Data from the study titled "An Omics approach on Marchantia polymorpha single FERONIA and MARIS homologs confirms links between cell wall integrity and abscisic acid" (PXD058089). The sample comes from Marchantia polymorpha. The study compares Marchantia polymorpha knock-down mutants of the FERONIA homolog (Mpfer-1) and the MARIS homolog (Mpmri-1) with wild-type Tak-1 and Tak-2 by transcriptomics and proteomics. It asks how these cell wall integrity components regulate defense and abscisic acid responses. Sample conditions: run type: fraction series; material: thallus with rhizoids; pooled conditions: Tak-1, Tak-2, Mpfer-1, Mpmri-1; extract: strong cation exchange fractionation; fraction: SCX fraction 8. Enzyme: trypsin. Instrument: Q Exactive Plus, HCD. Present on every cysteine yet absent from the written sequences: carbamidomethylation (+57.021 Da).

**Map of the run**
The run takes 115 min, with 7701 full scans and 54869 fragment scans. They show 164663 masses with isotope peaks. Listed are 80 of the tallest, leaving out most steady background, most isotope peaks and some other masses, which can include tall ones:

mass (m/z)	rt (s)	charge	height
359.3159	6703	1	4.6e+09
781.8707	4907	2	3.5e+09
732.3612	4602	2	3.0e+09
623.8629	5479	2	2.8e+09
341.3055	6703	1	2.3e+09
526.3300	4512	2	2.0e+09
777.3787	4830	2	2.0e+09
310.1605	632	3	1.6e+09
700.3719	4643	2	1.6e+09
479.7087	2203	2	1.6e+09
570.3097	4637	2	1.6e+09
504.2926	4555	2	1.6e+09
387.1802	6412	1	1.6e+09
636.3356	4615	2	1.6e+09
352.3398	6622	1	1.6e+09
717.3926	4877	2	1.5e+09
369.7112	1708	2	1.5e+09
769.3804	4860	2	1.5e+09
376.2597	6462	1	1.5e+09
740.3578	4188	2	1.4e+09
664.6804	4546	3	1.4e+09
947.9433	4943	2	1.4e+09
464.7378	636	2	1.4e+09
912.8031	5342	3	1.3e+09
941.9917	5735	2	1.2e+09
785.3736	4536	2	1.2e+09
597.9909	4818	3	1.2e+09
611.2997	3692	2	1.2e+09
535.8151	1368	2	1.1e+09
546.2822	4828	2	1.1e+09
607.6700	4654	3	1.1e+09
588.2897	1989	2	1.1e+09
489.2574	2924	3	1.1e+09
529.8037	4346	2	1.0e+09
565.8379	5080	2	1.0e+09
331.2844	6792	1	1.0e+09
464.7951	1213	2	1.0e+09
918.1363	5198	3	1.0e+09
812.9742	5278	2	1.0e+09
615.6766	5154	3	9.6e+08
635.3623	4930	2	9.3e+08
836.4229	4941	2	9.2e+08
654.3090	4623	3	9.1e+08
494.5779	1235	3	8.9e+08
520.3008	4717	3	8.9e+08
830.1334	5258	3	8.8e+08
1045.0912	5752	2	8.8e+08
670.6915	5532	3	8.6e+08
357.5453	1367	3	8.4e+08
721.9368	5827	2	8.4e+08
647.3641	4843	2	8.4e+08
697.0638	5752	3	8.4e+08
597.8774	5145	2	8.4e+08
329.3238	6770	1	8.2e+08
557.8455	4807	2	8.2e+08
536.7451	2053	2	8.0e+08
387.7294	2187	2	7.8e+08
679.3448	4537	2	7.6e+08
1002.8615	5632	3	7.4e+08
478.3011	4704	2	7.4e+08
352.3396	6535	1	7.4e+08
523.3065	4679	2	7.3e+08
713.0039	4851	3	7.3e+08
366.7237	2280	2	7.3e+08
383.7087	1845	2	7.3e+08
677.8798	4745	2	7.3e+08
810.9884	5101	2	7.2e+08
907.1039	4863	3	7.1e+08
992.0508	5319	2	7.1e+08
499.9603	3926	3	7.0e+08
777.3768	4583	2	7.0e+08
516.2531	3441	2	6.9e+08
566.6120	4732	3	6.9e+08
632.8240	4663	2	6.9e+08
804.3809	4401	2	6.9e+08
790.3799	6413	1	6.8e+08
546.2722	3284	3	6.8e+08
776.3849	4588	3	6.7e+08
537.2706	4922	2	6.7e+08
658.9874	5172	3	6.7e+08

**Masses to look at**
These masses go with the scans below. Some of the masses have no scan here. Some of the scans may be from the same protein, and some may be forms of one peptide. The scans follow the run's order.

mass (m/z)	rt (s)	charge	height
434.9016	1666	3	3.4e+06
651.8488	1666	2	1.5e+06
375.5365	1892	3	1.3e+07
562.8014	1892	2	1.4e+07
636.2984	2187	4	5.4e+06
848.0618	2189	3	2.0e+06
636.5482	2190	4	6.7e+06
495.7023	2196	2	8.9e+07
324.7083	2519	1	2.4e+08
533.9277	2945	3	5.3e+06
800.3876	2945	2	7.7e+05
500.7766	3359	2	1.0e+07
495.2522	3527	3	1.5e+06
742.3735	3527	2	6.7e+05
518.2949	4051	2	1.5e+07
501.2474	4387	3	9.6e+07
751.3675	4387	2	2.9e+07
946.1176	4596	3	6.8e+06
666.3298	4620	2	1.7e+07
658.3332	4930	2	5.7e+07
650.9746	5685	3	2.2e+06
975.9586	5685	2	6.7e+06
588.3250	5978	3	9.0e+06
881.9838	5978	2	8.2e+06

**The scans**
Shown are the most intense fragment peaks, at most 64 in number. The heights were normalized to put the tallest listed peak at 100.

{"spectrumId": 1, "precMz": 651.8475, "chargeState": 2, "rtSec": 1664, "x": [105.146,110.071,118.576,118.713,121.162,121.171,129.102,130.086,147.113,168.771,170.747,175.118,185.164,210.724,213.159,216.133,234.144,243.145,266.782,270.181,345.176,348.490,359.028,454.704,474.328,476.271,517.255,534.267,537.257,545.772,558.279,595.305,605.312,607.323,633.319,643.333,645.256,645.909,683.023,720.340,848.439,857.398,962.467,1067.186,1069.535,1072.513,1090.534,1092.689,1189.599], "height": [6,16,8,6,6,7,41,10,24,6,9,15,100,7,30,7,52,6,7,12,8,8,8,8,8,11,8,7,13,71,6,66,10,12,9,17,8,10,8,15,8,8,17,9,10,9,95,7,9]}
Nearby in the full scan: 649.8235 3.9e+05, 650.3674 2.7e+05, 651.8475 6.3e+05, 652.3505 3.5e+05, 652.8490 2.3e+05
Interpretation: IVGANKDELESK
Assignment confidence: confident
Source protein: Thioredoxin domain-containing protein (AXG93_4905s1230, A0A176VJ31)
Peak assignments: y1 +K 147.113, y2 +S 234.144, y4 +LE 476.271, y5 +E 605.312, y6 +D 720.340, y7 +K 848.439, y8 +N 962.467, y9++ +A 517.255, y10 +G 1090.534, y10++ 545.772, y11 +V 1189.599, y11++ 595.305, b2 +IV 213.159, b3 +G 270.181, y1-H2O 129.102, y1-NH3 130.086, y2-H2O 216.133, y3-H2O 345.176, y10-NH3++ 537.257, a2 185.164, prec-NH3++ 643.333, int(NK) 243.145

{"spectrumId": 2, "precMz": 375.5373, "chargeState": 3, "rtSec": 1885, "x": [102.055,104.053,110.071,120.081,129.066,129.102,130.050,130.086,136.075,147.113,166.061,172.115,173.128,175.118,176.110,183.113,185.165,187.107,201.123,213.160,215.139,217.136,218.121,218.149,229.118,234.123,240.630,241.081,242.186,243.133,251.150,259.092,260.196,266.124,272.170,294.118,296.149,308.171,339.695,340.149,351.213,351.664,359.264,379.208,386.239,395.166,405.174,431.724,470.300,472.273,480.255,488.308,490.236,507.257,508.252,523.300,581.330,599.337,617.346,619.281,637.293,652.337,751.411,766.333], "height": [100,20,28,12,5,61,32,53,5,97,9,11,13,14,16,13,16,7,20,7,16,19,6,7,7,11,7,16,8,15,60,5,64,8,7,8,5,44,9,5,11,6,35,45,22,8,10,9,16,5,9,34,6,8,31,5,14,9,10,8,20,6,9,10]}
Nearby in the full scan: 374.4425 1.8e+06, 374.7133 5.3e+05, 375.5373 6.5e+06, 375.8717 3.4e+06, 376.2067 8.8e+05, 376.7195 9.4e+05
Interpretation: LHGAEEEVLK
Assignment confidence: confident
Source protein: NAD-dependent epimerase/dehydratase domain-containing protein (Mp_4g21460, A0AAF6BCB1)
Peak assignments: y1 +K 147.113, y2 +L 260.196, y3 +V 359.264, y4 +E 488.308, y5 +E 617.346, b2 +LH 251.150, b3 +G 308.171, b4 +A 379.208, b5 +E 508.252, b6 +E 637.293, b7 +E 766.333, y1-H2O 129.102, y1-NH3 130.086, y2-H2O 242.186, y4-H2O 470.300, y5-H2O 599.337, b5-H2O 490.236, b6-H2O 619.281, a4 351.213, a5 480.255, int(GA) 129.066, int(VL-CO) 185.165, int(EV-CO) 201.123, int(VL) 213.160, int(EV) 229.118, int(EE-H2O) 241.081, int(EE) 259.092, int(HGA) 266.124, int(HGAE) 395.166, E immonium 102.055, H immonium 110.071
Probably mixed in: MLEVEHPAAK/3 at m/z 375.53, with y2 218.149, y4 386.239, y5 523.300, y6 652.337, y7 751.411

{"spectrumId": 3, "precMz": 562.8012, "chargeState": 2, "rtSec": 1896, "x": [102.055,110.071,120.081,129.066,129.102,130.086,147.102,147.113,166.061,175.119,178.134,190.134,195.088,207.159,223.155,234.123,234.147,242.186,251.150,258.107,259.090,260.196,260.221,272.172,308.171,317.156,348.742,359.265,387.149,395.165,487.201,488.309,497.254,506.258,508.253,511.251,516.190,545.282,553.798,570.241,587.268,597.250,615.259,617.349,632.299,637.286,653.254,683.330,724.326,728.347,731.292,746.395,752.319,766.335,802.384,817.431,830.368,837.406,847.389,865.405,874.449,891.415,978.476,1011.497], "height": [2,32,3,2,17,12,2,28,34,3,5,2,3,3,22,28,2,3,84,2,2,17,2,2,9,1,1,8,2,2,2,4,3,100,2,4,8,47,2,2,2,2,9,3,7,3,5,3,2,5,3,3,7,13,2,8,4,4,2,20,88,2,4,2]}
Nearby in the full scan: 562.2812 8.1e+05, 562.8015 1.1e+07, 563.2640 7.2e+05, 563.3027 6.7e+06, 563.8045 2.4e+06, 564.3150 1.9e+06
The same neutral mass as scan 2, at another charge and at about the same time. Shared peaks include scan 2's b3, b5, b7, y1, y2, y3, y4 and y5.
Interpretation: LHGAEEEVLK
Assignment confidence: confident
Source protein: NAD-dependent epimerase/dehydratase domain-containing protein (Mp_4g21460, A0AAF6BCB1)
Peak assignments: y1 +K 147.113, y2 +L 260.196, y3 +V 359.265, y4 +E 488.309, y5 +E 617.349, y6 +E 746.395, y7 +A 817.431, y8 +G 874.449, y9++ +H 506.258, b2 +LH 251.150, b3 +G 308.171, b5 +AE 508.253, b7 +EE 766.335, b8 +V 865.405, y1-H2O 129.102, y1-NH3 130.086, y2-H2O 242.186, y9-H2O++ 497.254, b8-H2O 847.389, a2 223.155, a8 837.406, prec-H2O++ 553.798, int(GA) 129.066, int(HG) 195.088, int(GAE) 258.107, int(EE) 259.090, int(GAEE) 387.149, int(HGAE) 395.165, int(EEEV) 487.201, E immonium 102.055, H immonium 110.071

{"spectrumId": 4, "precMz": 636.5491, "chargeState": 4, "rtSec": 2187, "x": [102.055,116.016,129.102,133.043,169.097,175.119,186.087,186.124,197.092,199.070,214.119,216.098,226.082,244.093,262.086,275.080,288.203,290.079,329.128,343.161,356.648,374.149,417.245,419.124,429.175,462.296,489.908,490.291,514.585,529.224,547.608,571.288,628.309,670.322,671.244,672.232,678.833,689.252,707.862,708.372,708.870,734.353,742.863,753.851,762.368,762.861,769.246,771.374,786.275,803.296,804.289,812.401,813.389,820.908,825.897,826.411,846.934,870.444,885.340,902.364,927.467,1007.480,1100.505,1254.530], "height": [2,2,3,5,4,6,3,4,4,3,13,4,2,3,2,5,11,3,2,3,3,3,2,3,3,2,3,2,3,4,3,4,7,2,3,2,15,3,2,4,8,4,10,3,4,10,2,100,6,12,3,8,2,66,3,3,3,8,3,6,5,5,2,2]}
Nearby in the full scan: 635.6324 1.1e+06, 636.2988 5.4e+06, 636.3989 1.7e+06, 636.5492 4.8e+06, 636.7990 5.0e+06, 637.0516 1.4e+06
Interpretation: VNEGECNVVGQTNSTNRHEELR picked at isotope +1
Assignment confidence: confident
Source protein: NAD-dependent epimerase/dehydratase domain-containing protein (Mp_4g21460, A0AAF6BCB1)
Peak assignments: y1 +R 175.119, y2 +L 288.203, y3 +E 417.245, y9++ 571.288, y10++ +N 628.309, y11++ +T 678.833, y12++ +Q 742.863, y13++ +G 771.374, y13+++ 514.585, y14++ +V 820.908, y14+++ 547.608, y15++ +V 870.444, y16++ +N 927.467, y17++ +C 1007.480, y19++ +GE 1100.505, b2 +VN 214.119, b3 +E 343.161, b5 +GE 529.224, b6 +C 689.252, b7 +N 803.296, b8 +V 902.364, y11-NH3++ 670.322, y12-NH3++ 734.353, y13-H2O++ 762.368, y13-NH3++ 762.861, y14-NH3++ 812.401, b2-NH3 197.092, b6-H2O 671.244, b6-NH3 672.232, b7-NH3 786.275, b8-NH3 885.340, a2 186.124, int(GQ) 186.087, int(TN) 216.098, int(NE-H2O) 226.082, int(NE) 244.093, int(EC-CO) 262.086, int(CN) 275.080, int(EC) 290.079, int(CNV) 374.149, E immonium 102.055, C(cam) immonium 133.043

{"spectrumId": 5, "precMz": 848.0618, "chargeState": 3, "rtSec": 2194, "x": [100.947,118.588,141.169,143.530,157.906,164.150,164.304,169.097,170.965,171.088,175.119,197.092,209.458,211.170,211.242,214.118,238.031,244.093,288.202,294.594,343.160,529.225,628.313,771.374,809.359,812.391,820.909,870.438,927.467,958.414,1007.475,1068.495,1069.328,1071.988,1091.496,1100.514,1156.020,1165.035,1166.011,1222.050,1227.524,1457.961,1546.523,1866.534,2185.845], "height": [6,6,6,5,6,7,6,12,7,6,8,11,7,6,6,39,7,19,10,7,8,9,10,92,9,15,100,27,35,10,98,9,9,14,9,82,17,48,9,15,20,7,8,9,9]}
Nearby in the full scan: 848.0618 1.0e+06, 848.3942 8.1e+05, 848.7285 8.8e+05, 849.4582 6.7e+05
Interpretation: VNEGECNVVGQTNSTNRHEELR
Assignment confidence: confident
Source protein: NAD-dependent epimerase/dehydratase domain-containing protein (Mp_4g21460, A0AAF6BCB1)
Peak assignments: y1 +R 175.119, y2 +L 288.202, y10++ 628.313, y13++ +GQT 771.374, y14++ +V 820.909, y15++ +V 870.438, y16++ +N 927.467, y17++ +C 1007.475, y18++ +E 1071.988, y19++ +G 1100.514, y20++ +E 1165.035, y21++ +N 1222.050, b2 +VN 214.118, b3 +E 343.160, b5 +GE 529.225, y14-NH3++ 812.391, y19-H2O++ 1091.496, y20-H2O++ 1156.020, b2-NH3 197.092, int(NE) 244.093

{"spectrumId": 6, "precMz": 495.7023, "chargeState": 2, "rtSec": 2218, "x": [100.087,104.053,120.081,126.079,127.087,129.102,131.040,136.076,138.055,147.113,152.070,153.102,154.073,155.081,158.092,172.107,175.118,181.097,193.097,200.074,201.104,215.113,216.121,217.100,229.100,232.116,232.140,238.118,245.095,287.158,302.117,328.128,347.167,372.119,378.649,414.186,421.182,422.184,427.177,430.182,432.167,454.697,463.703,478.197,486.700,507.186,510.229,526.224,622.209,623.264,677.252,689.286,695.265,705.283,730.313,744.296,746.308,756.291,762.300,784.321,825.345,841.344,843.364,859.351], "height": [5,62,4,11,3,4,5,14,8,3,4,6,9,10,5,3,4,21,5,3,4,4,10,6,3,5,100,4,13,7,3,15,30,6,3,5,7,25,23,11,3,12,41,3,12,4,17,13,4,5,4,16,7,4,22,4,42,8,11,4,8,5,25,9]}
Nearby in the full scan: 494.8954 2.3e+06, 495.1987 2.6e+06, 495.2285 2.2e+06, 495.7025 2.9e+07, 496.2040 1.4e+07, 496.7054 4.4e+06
Interpretation: no reliable match

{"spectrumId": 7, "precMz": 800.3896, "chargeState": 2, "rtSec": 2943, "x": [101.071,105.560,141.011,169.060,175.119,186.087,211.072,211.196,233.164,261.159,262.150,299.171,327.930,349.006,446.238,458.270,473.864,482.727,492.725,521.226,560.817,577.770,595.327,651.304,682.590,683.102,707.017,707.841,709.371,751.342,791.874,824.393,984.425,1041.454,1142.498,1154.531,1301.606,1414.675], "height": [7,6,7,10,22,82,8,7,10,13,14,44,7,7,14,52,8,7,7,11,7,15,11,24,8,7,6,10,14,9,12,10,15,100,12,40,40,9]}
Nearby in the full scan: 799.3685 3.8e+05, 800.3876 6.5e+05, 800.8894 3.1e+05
Interpretation: GQIFLGCDNHPVSR
Assignment confidence: confident
Source protein: NAD-dependent epimerase/dehydratase domain-containing protein (Mp_4g21460, A0AAF6BCB1)
Peak assignments: y1 +R 175.119, y2 +S 262.150, y4 +PV 458.270, y5 +H 595.327, y6 +N 709.371, y7 +D 824.393, y8 +C 984.425, y9 +G 1041.454, y9++ 521.226, y10 +L 1154.531, y10++ 577.770, y11 +F 1301.606, y11++ 651.304, y12 +I 1414.675, y12++ 707.841, b2 +GQ 186.087, b3 +I 299.171, b4 +F 446.238, b10 1142.498, b2-NH3 169.060, prec-NH3++ 791.874, int(IF-CO) 233.164, int(IF) 261.159, Q immonium 101.071

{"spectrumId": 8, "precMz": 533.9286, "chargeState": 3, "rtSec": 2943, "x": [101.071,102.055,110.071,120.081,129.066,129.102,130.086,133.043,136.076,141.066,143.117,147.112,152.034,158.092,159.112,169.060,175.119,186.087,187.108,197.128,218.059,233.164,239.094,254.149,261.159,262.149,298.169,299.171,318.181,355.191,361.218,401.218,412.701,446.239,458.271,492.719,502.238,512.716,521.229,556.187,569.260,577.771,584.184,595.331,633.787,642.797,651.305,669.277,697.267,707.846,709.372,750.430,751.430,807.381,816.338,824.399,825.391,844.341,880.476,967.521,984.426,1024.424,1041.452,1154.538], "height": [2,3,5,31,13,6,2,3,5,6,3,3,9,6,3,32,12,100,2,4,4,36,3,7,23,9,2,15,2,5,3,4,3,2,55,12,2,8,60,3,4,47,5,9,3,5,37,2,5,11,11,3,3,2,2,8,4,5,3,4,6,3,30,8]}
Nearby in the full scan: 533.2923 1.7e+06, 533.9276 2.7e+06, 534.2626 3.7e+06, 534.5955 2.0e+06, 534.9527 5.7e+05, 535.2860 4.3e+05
Same neutral mass as scan 7, at another charge and at about the same time. Recurring here: scan 7's y7, y8, y9, y9++, y10, y10++, y11++ and y12++.
Interpretation: GQIFLGCDNHPVSR
Assignment confidence: confident
Source protein: NAD-dependent epimerase/dehydratase domain-containing protein (Mp_4g21460, A0AAF6BCB1)
Peak assignments: y1 +R 175.119, y2 +S 262.149, y3 +V 361.218, y4 +P 458.271, y5 +H 595.331, y5++ 298.169, y6 +N 709.372, y6++ 355.191, y7 +D 824.399, y7++ 412.701, y8 +C 984.426, y8++ 492.719, y9 +G 1041.452, y9++ 521.229, y10 +L 1154.538, y10++ 577.771, y11++ +F 651.305, y12++ +I 707.846, b2 +GQ 186.087, b3 +I 299.171, b4 +F 446.239, y7-NH3 807.381, y9-NH3 1024.424, y9-NH3++ 512.716, y10-NH3++ 569.260, y11-NH3++ 642.797, b2-NH3 169.060, a2 158.092, int(VS-CO) 159.112, int(VS) 187.108, int(PV) 197.128, int(GC) 218.059, int(IF-CO) 233.164, int(IF) 261.159, int(FLG) 318.181, Q immonium 101.071, H immonium 110.071, F immonium 120.081, C(cam) immonium 133.043

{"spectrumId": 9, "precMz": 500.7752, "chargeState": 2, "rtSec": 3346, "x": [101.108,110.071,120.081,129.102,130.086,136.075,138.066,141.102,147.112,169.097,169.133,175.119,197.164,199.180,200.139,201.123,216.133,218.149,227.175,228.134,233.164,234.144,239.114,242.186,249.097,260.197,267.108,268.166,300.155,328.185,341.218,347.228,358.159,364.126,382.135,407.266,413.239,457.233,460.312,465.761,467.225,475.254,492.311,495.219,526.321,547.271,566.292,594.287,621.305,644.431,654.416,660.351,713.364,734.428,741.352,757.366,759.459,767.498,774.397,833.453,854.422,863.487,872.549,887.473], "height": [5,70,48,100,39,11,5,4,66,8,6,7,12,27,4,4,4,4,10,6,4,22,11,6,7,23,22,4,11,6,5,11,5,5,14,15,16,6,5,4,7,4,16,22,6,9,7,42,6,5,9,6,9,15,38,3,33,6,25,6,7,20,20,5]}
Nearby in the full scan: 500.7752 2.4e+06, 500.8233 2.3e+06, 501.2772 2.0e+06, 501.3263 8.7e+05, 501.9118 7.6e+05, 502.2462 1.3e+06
Interpretation: HEDIVFLK
Assignment confidence: confident
Source protein: Thioredoxin domain-containing protein (AXG93_4905s1230, A0A176VJ31)
Peak assignments: y1 +K 147.112, y2 +L 260.197, y3 +F 407.266, y7 863.487, b2 +HE 267.108, b3 +D 382.135, b4 +I 495.219, b5 +V 594.287, b6 +F 741.352, y1-H2O 129.102, y1-NH3 130.086, b2-H2O 249.097, b3-H2O 364.126, a2 239.114, a4 467.225, a5 566.292, a6 713.364, int(DIV) 328.185, int(EDI) 358.159, int(DIVF) 475.254, K immonium 101.108, H immonium 110.071, F immonium 120.081
Probably mixed in: KIDALLLSK/2 at m/z 500.82, with y2 234.144, b2 242.186, y3 347.228, y4 460.312, y6 644.431, b6 654.416, y7 759.459, b7 767.498, y8 872.549

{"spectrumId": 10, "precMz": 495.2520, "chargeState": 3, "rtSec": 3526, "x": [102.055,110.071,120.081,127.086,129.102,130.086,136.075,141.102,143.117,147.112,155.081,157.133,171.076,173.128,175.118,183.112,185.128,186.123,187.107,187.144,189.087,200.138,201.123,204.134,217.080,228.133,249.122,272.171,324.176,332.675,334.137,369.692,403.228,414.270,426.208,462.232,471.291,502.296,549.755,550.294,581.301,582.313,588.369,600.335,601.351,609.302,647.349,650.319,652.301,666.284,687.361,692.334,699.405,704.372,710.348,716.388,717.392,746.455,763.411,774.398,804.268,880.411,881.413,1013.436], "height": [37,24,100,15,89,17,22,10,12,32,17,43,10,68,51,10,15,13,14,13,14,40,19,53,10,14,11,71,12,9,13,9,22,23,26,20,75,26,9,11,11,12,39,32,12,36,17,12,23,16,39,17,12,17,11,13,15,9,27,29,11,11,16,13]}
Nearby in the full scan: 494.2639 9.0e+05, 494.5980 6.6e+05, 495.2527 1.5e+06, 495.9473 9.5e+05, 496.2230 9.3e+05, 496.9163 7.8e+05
Interpretation: KFEGFTSSEGPLGK
Assignment confidence: confident
Source protein: NAD-dependent epimerase/dehydratase domain-containing protein (Mp_4g21460, A0AAF6BCB1)
Peak assignments: y1 +K 147.112, y2 +G 204.134, y4 +PL 414.270, y5 +G 471.291, y6 +E 600.335, y7 +S 687.361, y8 +S 774.398, b4 462.232, b5 +F 609.302, b6 +T 710.348, y1-H2O 129.102, y1-NH3 130.086, y2-H2O 186.123, y2-NH3 187.107, b6-H2O 692.334, int(FEG) 334.137, E immonium 102.055, F immonium 120.081

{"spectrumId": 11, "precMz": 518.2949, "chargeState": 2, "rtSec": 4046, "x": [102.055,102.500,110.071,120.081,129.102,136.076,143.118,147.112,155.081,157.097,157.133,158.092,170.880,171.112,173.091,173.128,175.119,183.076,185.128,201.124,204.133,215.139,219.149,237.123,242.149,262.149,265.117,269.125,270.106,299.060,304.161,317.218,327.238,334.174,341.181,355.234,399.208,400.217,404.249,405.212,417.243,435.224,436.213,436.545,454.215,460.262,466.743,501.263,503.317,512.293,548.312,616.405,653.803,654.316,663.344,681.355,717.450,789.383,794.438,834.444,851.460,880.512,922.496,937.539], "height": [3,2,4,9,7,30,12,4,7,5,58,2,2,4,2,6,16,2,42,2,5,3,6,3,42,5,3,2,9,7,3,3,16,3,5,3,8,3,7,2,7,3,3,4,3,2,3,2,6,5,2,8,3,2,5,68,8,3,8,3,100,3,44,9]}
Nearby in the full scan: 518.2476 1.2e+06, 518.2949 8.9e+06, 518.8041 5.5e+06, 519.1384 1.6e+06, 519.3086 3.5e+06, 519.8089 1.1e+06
Interpretation: LAGLYTLER
Assignment confidence: confident
Source protein: NAD-dependent epimerase/dehydratase domain-containing protein (Mp_4g21460, A0AAF6BCB1)
Peak assignments: y1 +R 175.119, y2 +E 304.161, y3 +L 417.243, y5 +YT 681.355, y5++ 341.181, y6 +L 794.438, y7 +G 851.460, y8 +A 922.496, b2 +LA 185.128, b3 +G 242.149, b4 +L 355.234, y1-NH3 158.092, y3-NH3 400.217, y4-NH3 501.263, y5-H2O 663.344, a2 157.133, a4 327.238, int(GL-CO) 143.118, int(GL) 171.112, int(TL) 215.139, int(YT-CO) 237.123, int(YT) 265.117, int(GLY) 334.174, int(AGLY) 405.212, int(GLYT) 435.224, E immonium 102.055, Y immonium 136.076

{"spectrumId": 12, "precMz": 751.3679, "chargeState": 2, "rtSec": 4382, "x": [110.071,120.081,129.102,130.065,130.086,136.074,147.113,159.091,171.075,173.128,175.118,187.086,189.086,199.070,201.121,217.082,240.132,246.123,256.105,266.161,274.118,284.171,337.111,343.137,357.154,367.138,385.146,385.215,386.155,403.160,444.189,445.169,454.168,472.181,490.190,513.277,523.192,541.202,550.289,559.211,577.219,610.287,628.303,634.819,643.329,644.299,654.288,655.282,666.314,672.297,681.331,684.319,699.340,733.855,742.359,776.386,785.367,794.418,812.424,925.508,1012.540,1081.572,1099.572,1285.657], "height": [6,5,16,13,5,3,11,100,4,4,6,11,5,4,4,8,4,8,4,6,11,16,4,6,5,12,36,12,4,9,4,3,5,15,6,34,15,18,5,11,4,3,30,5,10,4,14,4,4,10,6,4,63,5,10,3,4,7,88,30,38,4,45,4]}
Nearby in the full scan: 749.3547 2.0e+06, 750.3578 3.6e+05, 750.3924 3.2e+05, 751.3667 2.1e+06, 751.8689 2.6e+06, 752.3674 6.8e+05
Interpretation: ESWSSILADGATHK
Assignment confidence: confident
Source protein: Thioredoxin domain-containing protein (AXG93_4905s1230, A0A176VJ31)
Peak assignments: y1 +K 147.113, y2 +H 284.171, y3 +T 385.215, y5 +GA 513.277, y6 +D 628.303, y7 +A 699.340, y8 +L 812.424, y9 +I 925.508, y10 +S 1012.540, y11 +S 1099.572, y11++ 550.289, y12 +W 1285.657, y12++ 643.329, b2 +ES 217.082, b3 +W 403.160, b4 +S 490.190, b5 +S 577.219, y1-H2O 129.102, y1-NH3 130.086, y2-H2O 266.161, y6-H2O 610.287, y7-H2O 681.331, y8-H2O 794.418, y12-NH3++ 634.819, b2-H2O 199.070, b3-H2O 385.146, b4-H2O 472.181, b5-H2O 559.211, b6-H2O 672.297, a2 189.086, prec-H2O++ 742.359, int(SI-CO) 173.128, int(SI) 201.121, int(SW-CO) 246.123, int(SW-H2O) 256.105, int(SW) 274.118, H immonium 110.071, W immonium 159.091

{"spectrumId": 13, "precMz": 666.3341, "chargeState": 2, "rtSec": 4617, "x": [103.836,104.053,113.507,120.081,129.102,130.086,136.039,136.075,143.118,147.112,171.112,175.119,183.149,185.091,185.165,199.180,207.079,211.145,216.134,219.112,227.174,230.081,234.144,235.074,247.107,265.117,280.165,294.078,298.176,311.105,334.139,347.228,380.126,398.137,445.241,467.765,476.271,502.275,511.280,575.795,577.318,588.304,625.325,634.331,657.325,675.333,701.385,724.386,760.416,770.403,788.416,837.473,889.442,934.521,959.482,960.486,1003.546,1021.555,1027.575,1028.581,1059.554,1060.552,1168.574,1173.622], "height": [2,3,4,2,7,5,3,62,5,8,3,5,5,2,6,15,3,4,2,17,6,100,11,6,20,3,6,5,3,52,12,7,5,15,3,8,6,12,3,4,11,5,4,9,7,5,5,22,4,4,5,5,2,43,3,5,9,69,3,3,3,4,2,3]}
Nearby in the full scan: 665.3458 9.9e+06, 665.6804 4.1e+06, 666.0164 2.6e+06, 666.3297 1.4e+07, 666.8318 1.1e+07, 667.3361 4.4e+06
Interpretation: YM[+15.9949]SPIFTELSK
Assignment confidence: confident
Source protein: Thioredoxin domain-containing protein (AXG93_4905s1230, A0A176VJ31)
Peak assignments: y1 +K 147.112, y2 +S 234.144, y3 +L 347.228, y4 +E 476.271, y5 +T 577.318, y6 +F 724.386, y7 +I 837.473, y8 +P 934.521, y8++ 467.765, y9 +S 1021.555, y9++ 511.280, b2 +YM[+15.9949] 311.105, b3 +S 398.137, y1-H2O 129.102, y1-NH3 130.086, y2-H2O 216.134, y9-H2O 1003.546, y9-H2O++ 502.275, y10-H2O++ 575.795, b2-CH4SO 247.107, b3-CH4SO 334.139, b3-H2O 380.126, prec-CH4SO++ 634.331, prec-H2O++ 657.325, int(PI-CO) 183.149, int(SP) 185.091, int(M[+15.9949]S-CO) 207.079, int(PI) 211.145, int(M[+15.9949]S) 235.074, int(SPI-H2O) 280.165, int(SPI) 298.176, int(SPIF) 445.241, int(PIFTE) 588.304, int(PIFTEL) 701.385, M immonium 104.053, F immonium 120.081, Y immonium 136.075

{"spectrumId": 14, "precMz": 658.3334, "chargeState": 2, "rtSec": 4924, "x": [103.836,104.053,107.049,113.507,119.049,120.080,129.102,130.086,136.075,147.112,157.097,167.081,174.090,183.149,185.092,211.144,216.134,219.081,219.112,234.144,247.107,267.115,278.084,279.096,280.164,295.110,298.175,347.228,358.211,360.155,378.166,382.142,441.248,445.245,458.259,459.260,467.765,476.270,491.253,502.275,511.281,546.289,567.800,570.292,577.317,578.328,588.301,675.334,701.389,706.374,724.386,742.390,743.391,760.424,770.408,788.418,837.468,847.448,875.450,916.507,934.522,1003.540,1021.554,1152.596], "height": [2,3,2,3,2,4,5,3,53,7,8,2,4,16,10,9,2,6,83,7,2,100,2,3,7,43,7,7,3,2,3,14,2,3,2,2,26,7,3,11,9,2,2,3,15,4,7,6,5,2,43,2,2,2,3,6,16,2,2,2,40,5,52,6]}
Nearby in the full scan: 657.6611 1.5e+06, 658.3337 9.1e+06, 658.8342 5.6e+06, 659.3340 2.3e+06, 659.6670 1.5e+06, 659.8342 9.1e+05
Against scan 13, this peptide measures about 16.00 Da lighter. Recurring here: scan 13's y4, y5, y6, y7, y8, y8++, y9 and y9++. Moved by the same mass: scan 13's b2 to 295.110, b3 to 382.142.
Interpretation: YMSPIFTELSK
Assignment confidence: confident
Source protein: Thioredoxin domain-containing protein (AXG93_4905s1230, A0A176VJ31)
Peak assignments: y1 +K 147.112, y2 +S 234.144, y3 +L 347.228, y4 +E 476.270, y5 +T 577.317, y6 +F 724.386, y7 +I 837.468, y8 +P 934.522, y8++ 467.765, y9 +S 1021.554, y9++ 511.281, y10 +M 1152.596, b2 +YM 295.110, b3 +S 382.142, y1-H2O 129.102, y1-NH3 130.086, y2-H2O 216.134, y4-H2O 458.259, y6-H2O 706.374, y8-H2O 916.507, y9-H2O 1003.540, y9-H2O++ 502.275, y10-H2O++ 567.800, a2 267.115, int(SP-CO) 157.097, int(SP-H2O) 167.081, int(PI-CO) 183.149, int(SP) 185.092, int(PI) 211.144, int(MS) 219.081, int(SPI-H2O) 280.164, int(SPI) 298.175, int(PIF) 358.211, int(FTE-H2O) 360.155, int(FTE) 378.166, int(SPIF) 445.245, int(PIFT) 459.260, int(IFTE) 491.253, int(PIFTE) 588.301, int(PIFTEL) 701.389, M immonium 104.053, F immonium 120.080, Y immonium 136.075

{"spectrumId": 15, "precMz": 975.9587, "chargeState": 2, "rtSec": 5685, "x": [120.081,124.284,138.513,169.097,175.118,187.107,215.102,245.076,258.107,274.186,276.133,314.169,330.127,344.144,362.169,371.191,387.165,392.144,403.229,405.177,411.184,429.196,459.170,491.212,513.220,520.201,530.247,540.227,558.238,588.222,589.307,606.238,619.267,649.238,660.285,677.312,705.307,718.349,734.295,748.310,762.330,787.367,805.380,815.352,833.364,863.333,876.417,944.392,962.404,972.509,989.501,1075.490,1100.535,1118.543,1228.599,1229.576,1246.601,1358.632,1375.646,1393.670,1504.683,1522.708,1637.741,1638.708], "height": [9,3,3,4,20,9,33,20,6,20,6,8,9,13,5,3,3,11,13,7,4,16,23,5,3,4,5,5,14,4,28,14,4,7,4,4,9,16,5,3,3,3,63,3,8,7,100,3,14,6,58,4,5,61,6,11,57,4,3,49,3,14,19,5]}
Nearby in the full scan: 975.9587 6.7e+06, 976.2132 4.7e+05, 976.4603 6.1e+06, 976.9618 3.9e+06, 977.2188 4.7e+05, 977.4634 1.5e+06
Interpretation: VDVDEFQEIASEWEVR
Assignment confidence: confident
Source protein: Thioredoxin domain-containing protein (AXG93_4905s1230, A0A176VJ31)
Peak assignments: y1 +R 175.118, y2 +V 274.186, y3 +E 403.229, y4 +W 589.307, y5 +E 718.349, y6 +S 805.380, y7 +A 876.417, y8 +I 989.501, y9 +E 1118.543, y10 +Q 1246.601, y11 +F 1393.670, y12 +E 1522.708, y13 +D 1637.741, b2 +VD 215.102, b3 +V 314.169, b4 +D 429.196, b5 +E 558.238, b6 +F 705.307, b7 +Q 833.364, b8 +E 962.404, b9 +I 1075.490, y6-H2O 787.367, y9-H2O 1100.535, y10-H2O 1228.599, y10-NH3 1229.576, y11-H2O 1375.646, b4-H2O 411.184, b5-H2O 540.227, b7-H2O 815.352, b8-H2O 944.392, a2 187.107, a5 530.247, a6 677.312, int(DE) 245.076, int(QE) 258.107, int(FQ) 276.133, int(DVD) 330.127, int(VDE) 344.144, int(QEI) 371.191, int(EFQ-H2O) 387.165, int(DEF) 392.144, int(EFQ) 405.177, int(DVDE) 459.170, int(VDEF) 491.212, int(DEFQ) 520.201, F immonium 120.081

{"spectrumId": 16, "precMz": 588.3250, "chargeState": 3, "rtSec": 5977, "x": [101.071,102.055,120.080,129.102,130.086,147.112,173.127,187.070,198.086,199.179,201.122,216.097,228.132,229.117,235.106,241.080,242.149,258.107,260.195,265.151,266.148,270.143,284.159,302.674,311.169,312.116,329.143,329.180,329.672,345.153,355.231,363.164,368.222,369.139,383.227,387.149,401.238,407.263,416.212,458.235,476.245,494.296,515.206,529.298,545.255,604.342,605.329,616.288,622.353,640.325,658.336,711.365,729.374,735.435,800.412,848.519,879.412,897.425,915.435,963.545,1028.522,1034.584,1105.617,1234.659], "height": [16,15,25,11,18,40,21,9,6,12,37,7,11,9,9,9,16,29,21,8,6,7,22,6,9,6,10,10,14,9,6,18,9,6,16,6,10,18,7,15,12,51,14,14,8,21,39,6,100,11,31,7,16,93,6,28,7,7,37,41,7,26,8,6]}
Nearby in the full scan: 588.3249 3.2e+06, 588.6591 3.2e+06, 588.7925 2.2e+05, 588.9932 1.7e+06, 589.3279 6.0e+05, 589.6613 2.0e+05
Interpretation: ISTVQEAADLIQSFIK
Assignment confidence: confident
Source protein: Acyl carrier protein (AXG93_1881s1390, A0A176W493)
Peak assignments: y1 +K 147.112, y2 +I 260.195, y3 +F 407.263, y4 +S 494.296, y5 +Q 622.353, y6 +I 735.435, y6++ 368.222, y7 +L 848.519, y8 +D 963.545, y9 +A 1034.584, y10 +A 1105.617, y11 +E 1234.659, b2 +IS 201.122, b4 +TV 401.238, b5 +Q 529.298, b6 +E 658.336, b7 +A 729.374, b8 +A 800.412, b9 +D 915.435, b10 +L 1028.522, y1-H2O 129.102, y1-NH3 130.086, y5-H2O 604.342, y5-NH3 605.329, y5-H2O++ 302.674, b3-H2O 284.159, b4-H2O 383.227, b6-H2O 640.325, b7-H2O 711.365, b9-H2O 897.425, a2 173.127, int(AD) 187.070, int(QS-H2O) 198.086, int(QS) 216.097, int(VQ) 228.132, int(DL) 229.117, int(SF) 235.106, int(IQ) 242.149, int(QE) 258.107, int(TVQ-H2O) 311.169, int(QEA) 329.143, int(TVQ) 329.180, int(QSF-H2O) 345.153, int(LIQ) 355.231, int(QSF) 363.164, int(EAAD) 387.149, int(STVQ) 416.212, int(IQSF) 476.245, Q immonium 101.071, E immonium 102.055, F immonium 120.080

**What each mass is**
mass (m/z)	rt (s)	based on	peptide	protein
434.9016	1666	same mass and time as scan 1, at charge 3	IVGANKDELESK	Thioredoxin domain-containing protein (A0A176VJ31)
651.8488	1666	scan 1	IVGANKDELESK	Thioredoxin domain-containing protein (A0A176VJ31)
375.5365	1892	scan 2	LHGAEEEVLK	NAD-dependent epimerase/dehydratase domain-containing protein (A0AAF6BCB1)
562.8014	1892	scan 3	LHGAEEEVLK	NAD-dependent epimerase/dehydratase domain-containing protein (A0AAF6BCB1)
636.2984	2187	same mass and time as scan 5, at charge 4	VNEGECNVVGQTNSTNRHEELR	NAD-dependent epimerase/dehydratase domain-containing protein (A0AAF6BCB1)
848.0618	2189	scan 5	VNEGECNVVGQTNSTNRHEELR	NAD-dependent epimerase/dehydratase domain-containing protein (A0AAF6BCB1)
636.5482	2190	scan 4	VNEGECNVVGQTNSTNRHEELR picked at isotope +1	NAD-dependent epimerase/dehydratase domain-containing protein (A0AAF6BCB1)
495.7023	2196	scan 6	no label	-
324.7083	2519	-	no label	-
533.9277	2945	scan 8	GQIFLGCDNHPVSR	NAD-dependent epimerase/dehydratase domain-containing protein (A0AAF6BCB1)
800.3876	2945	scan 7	GQIFLGCDNHPVSR	NAD-dependent epimerase/dehydratase domain-containing protein (A0AAF6BCB1)
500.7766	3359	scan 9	HEDIVFLK	Thioredoxin domain-containing protein (A0A176VJ31)
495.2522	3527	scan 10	KFEGFTSSEGPLGK	NAD-dependent epimerase/dehydratase domain-containing protein (A0AAF6BCB1)
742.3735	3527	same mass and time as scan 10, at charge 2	KFEGFTSSEGPLGK	NAD-dependent epimerase/dehydratase domain-containing protein (A0AAF6BCB1)
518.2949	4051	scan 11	LAGLYTLER	NAD-dependent epimerase/dehydratase domain-containing protein (A0AAF6BCB1)
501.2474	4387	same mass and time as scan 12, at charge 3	ESWSSILADGATHK	Thioredoxin domain-containing protein (A0A176VJ31)
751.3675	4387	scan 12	ESWSSILADGATHK	Thioredoxin domain-containing protein (A0A176VJ31)
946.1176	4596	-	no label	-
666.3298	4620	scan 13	YM[+15.9949]SPIFTELSK	Thioredoxin domain-containing protein (A0A176VJ31)
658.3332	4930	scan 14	YMSPIFTELSK	Thioredoxin domain-containing protein (A0A176VJ31)
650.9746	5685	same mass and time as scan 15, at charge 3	VDVDEFQEIASEWEVR	Thioredoxin domain-containing protein (A0A176VJ31)
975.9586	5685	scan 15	VDVDEFQEIASEWEVR	Thioredoxin domain-containing protein (A0A176VJ31)
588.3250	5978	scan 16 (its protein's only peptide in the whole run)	ISTVQEAADLIQSFIK	Acyl carrier protein (A0A176W493) (rests on one peptide)
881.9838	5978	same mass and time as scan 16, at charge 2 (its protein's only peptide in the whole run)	ISTVQEAADLIQSFIK	Acyl carrier protein (A0A176W493) (rests on one peptide)

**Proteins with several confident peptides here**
- Scans 1, 9, 12, 13, 14 and 15: 5 peptides of Thioredoxin domain-containing protein (AXG93_4905s1230, A0A176VJ31). These scans cover residues 14-27, 44-54, 56-79 and 96-107 of its 140 residues.
- Scans 2, 3, 4, 5, 7, 8, 10 and 11: 5 peptides of NAD-dependent epimerase/dehydratase domain-containing protein (Mp_4g21460, A0AAF6BCB1). These scans cover residues 126-147, 232-241, 249-257, 299-312 and 328-341 of its 369 residues.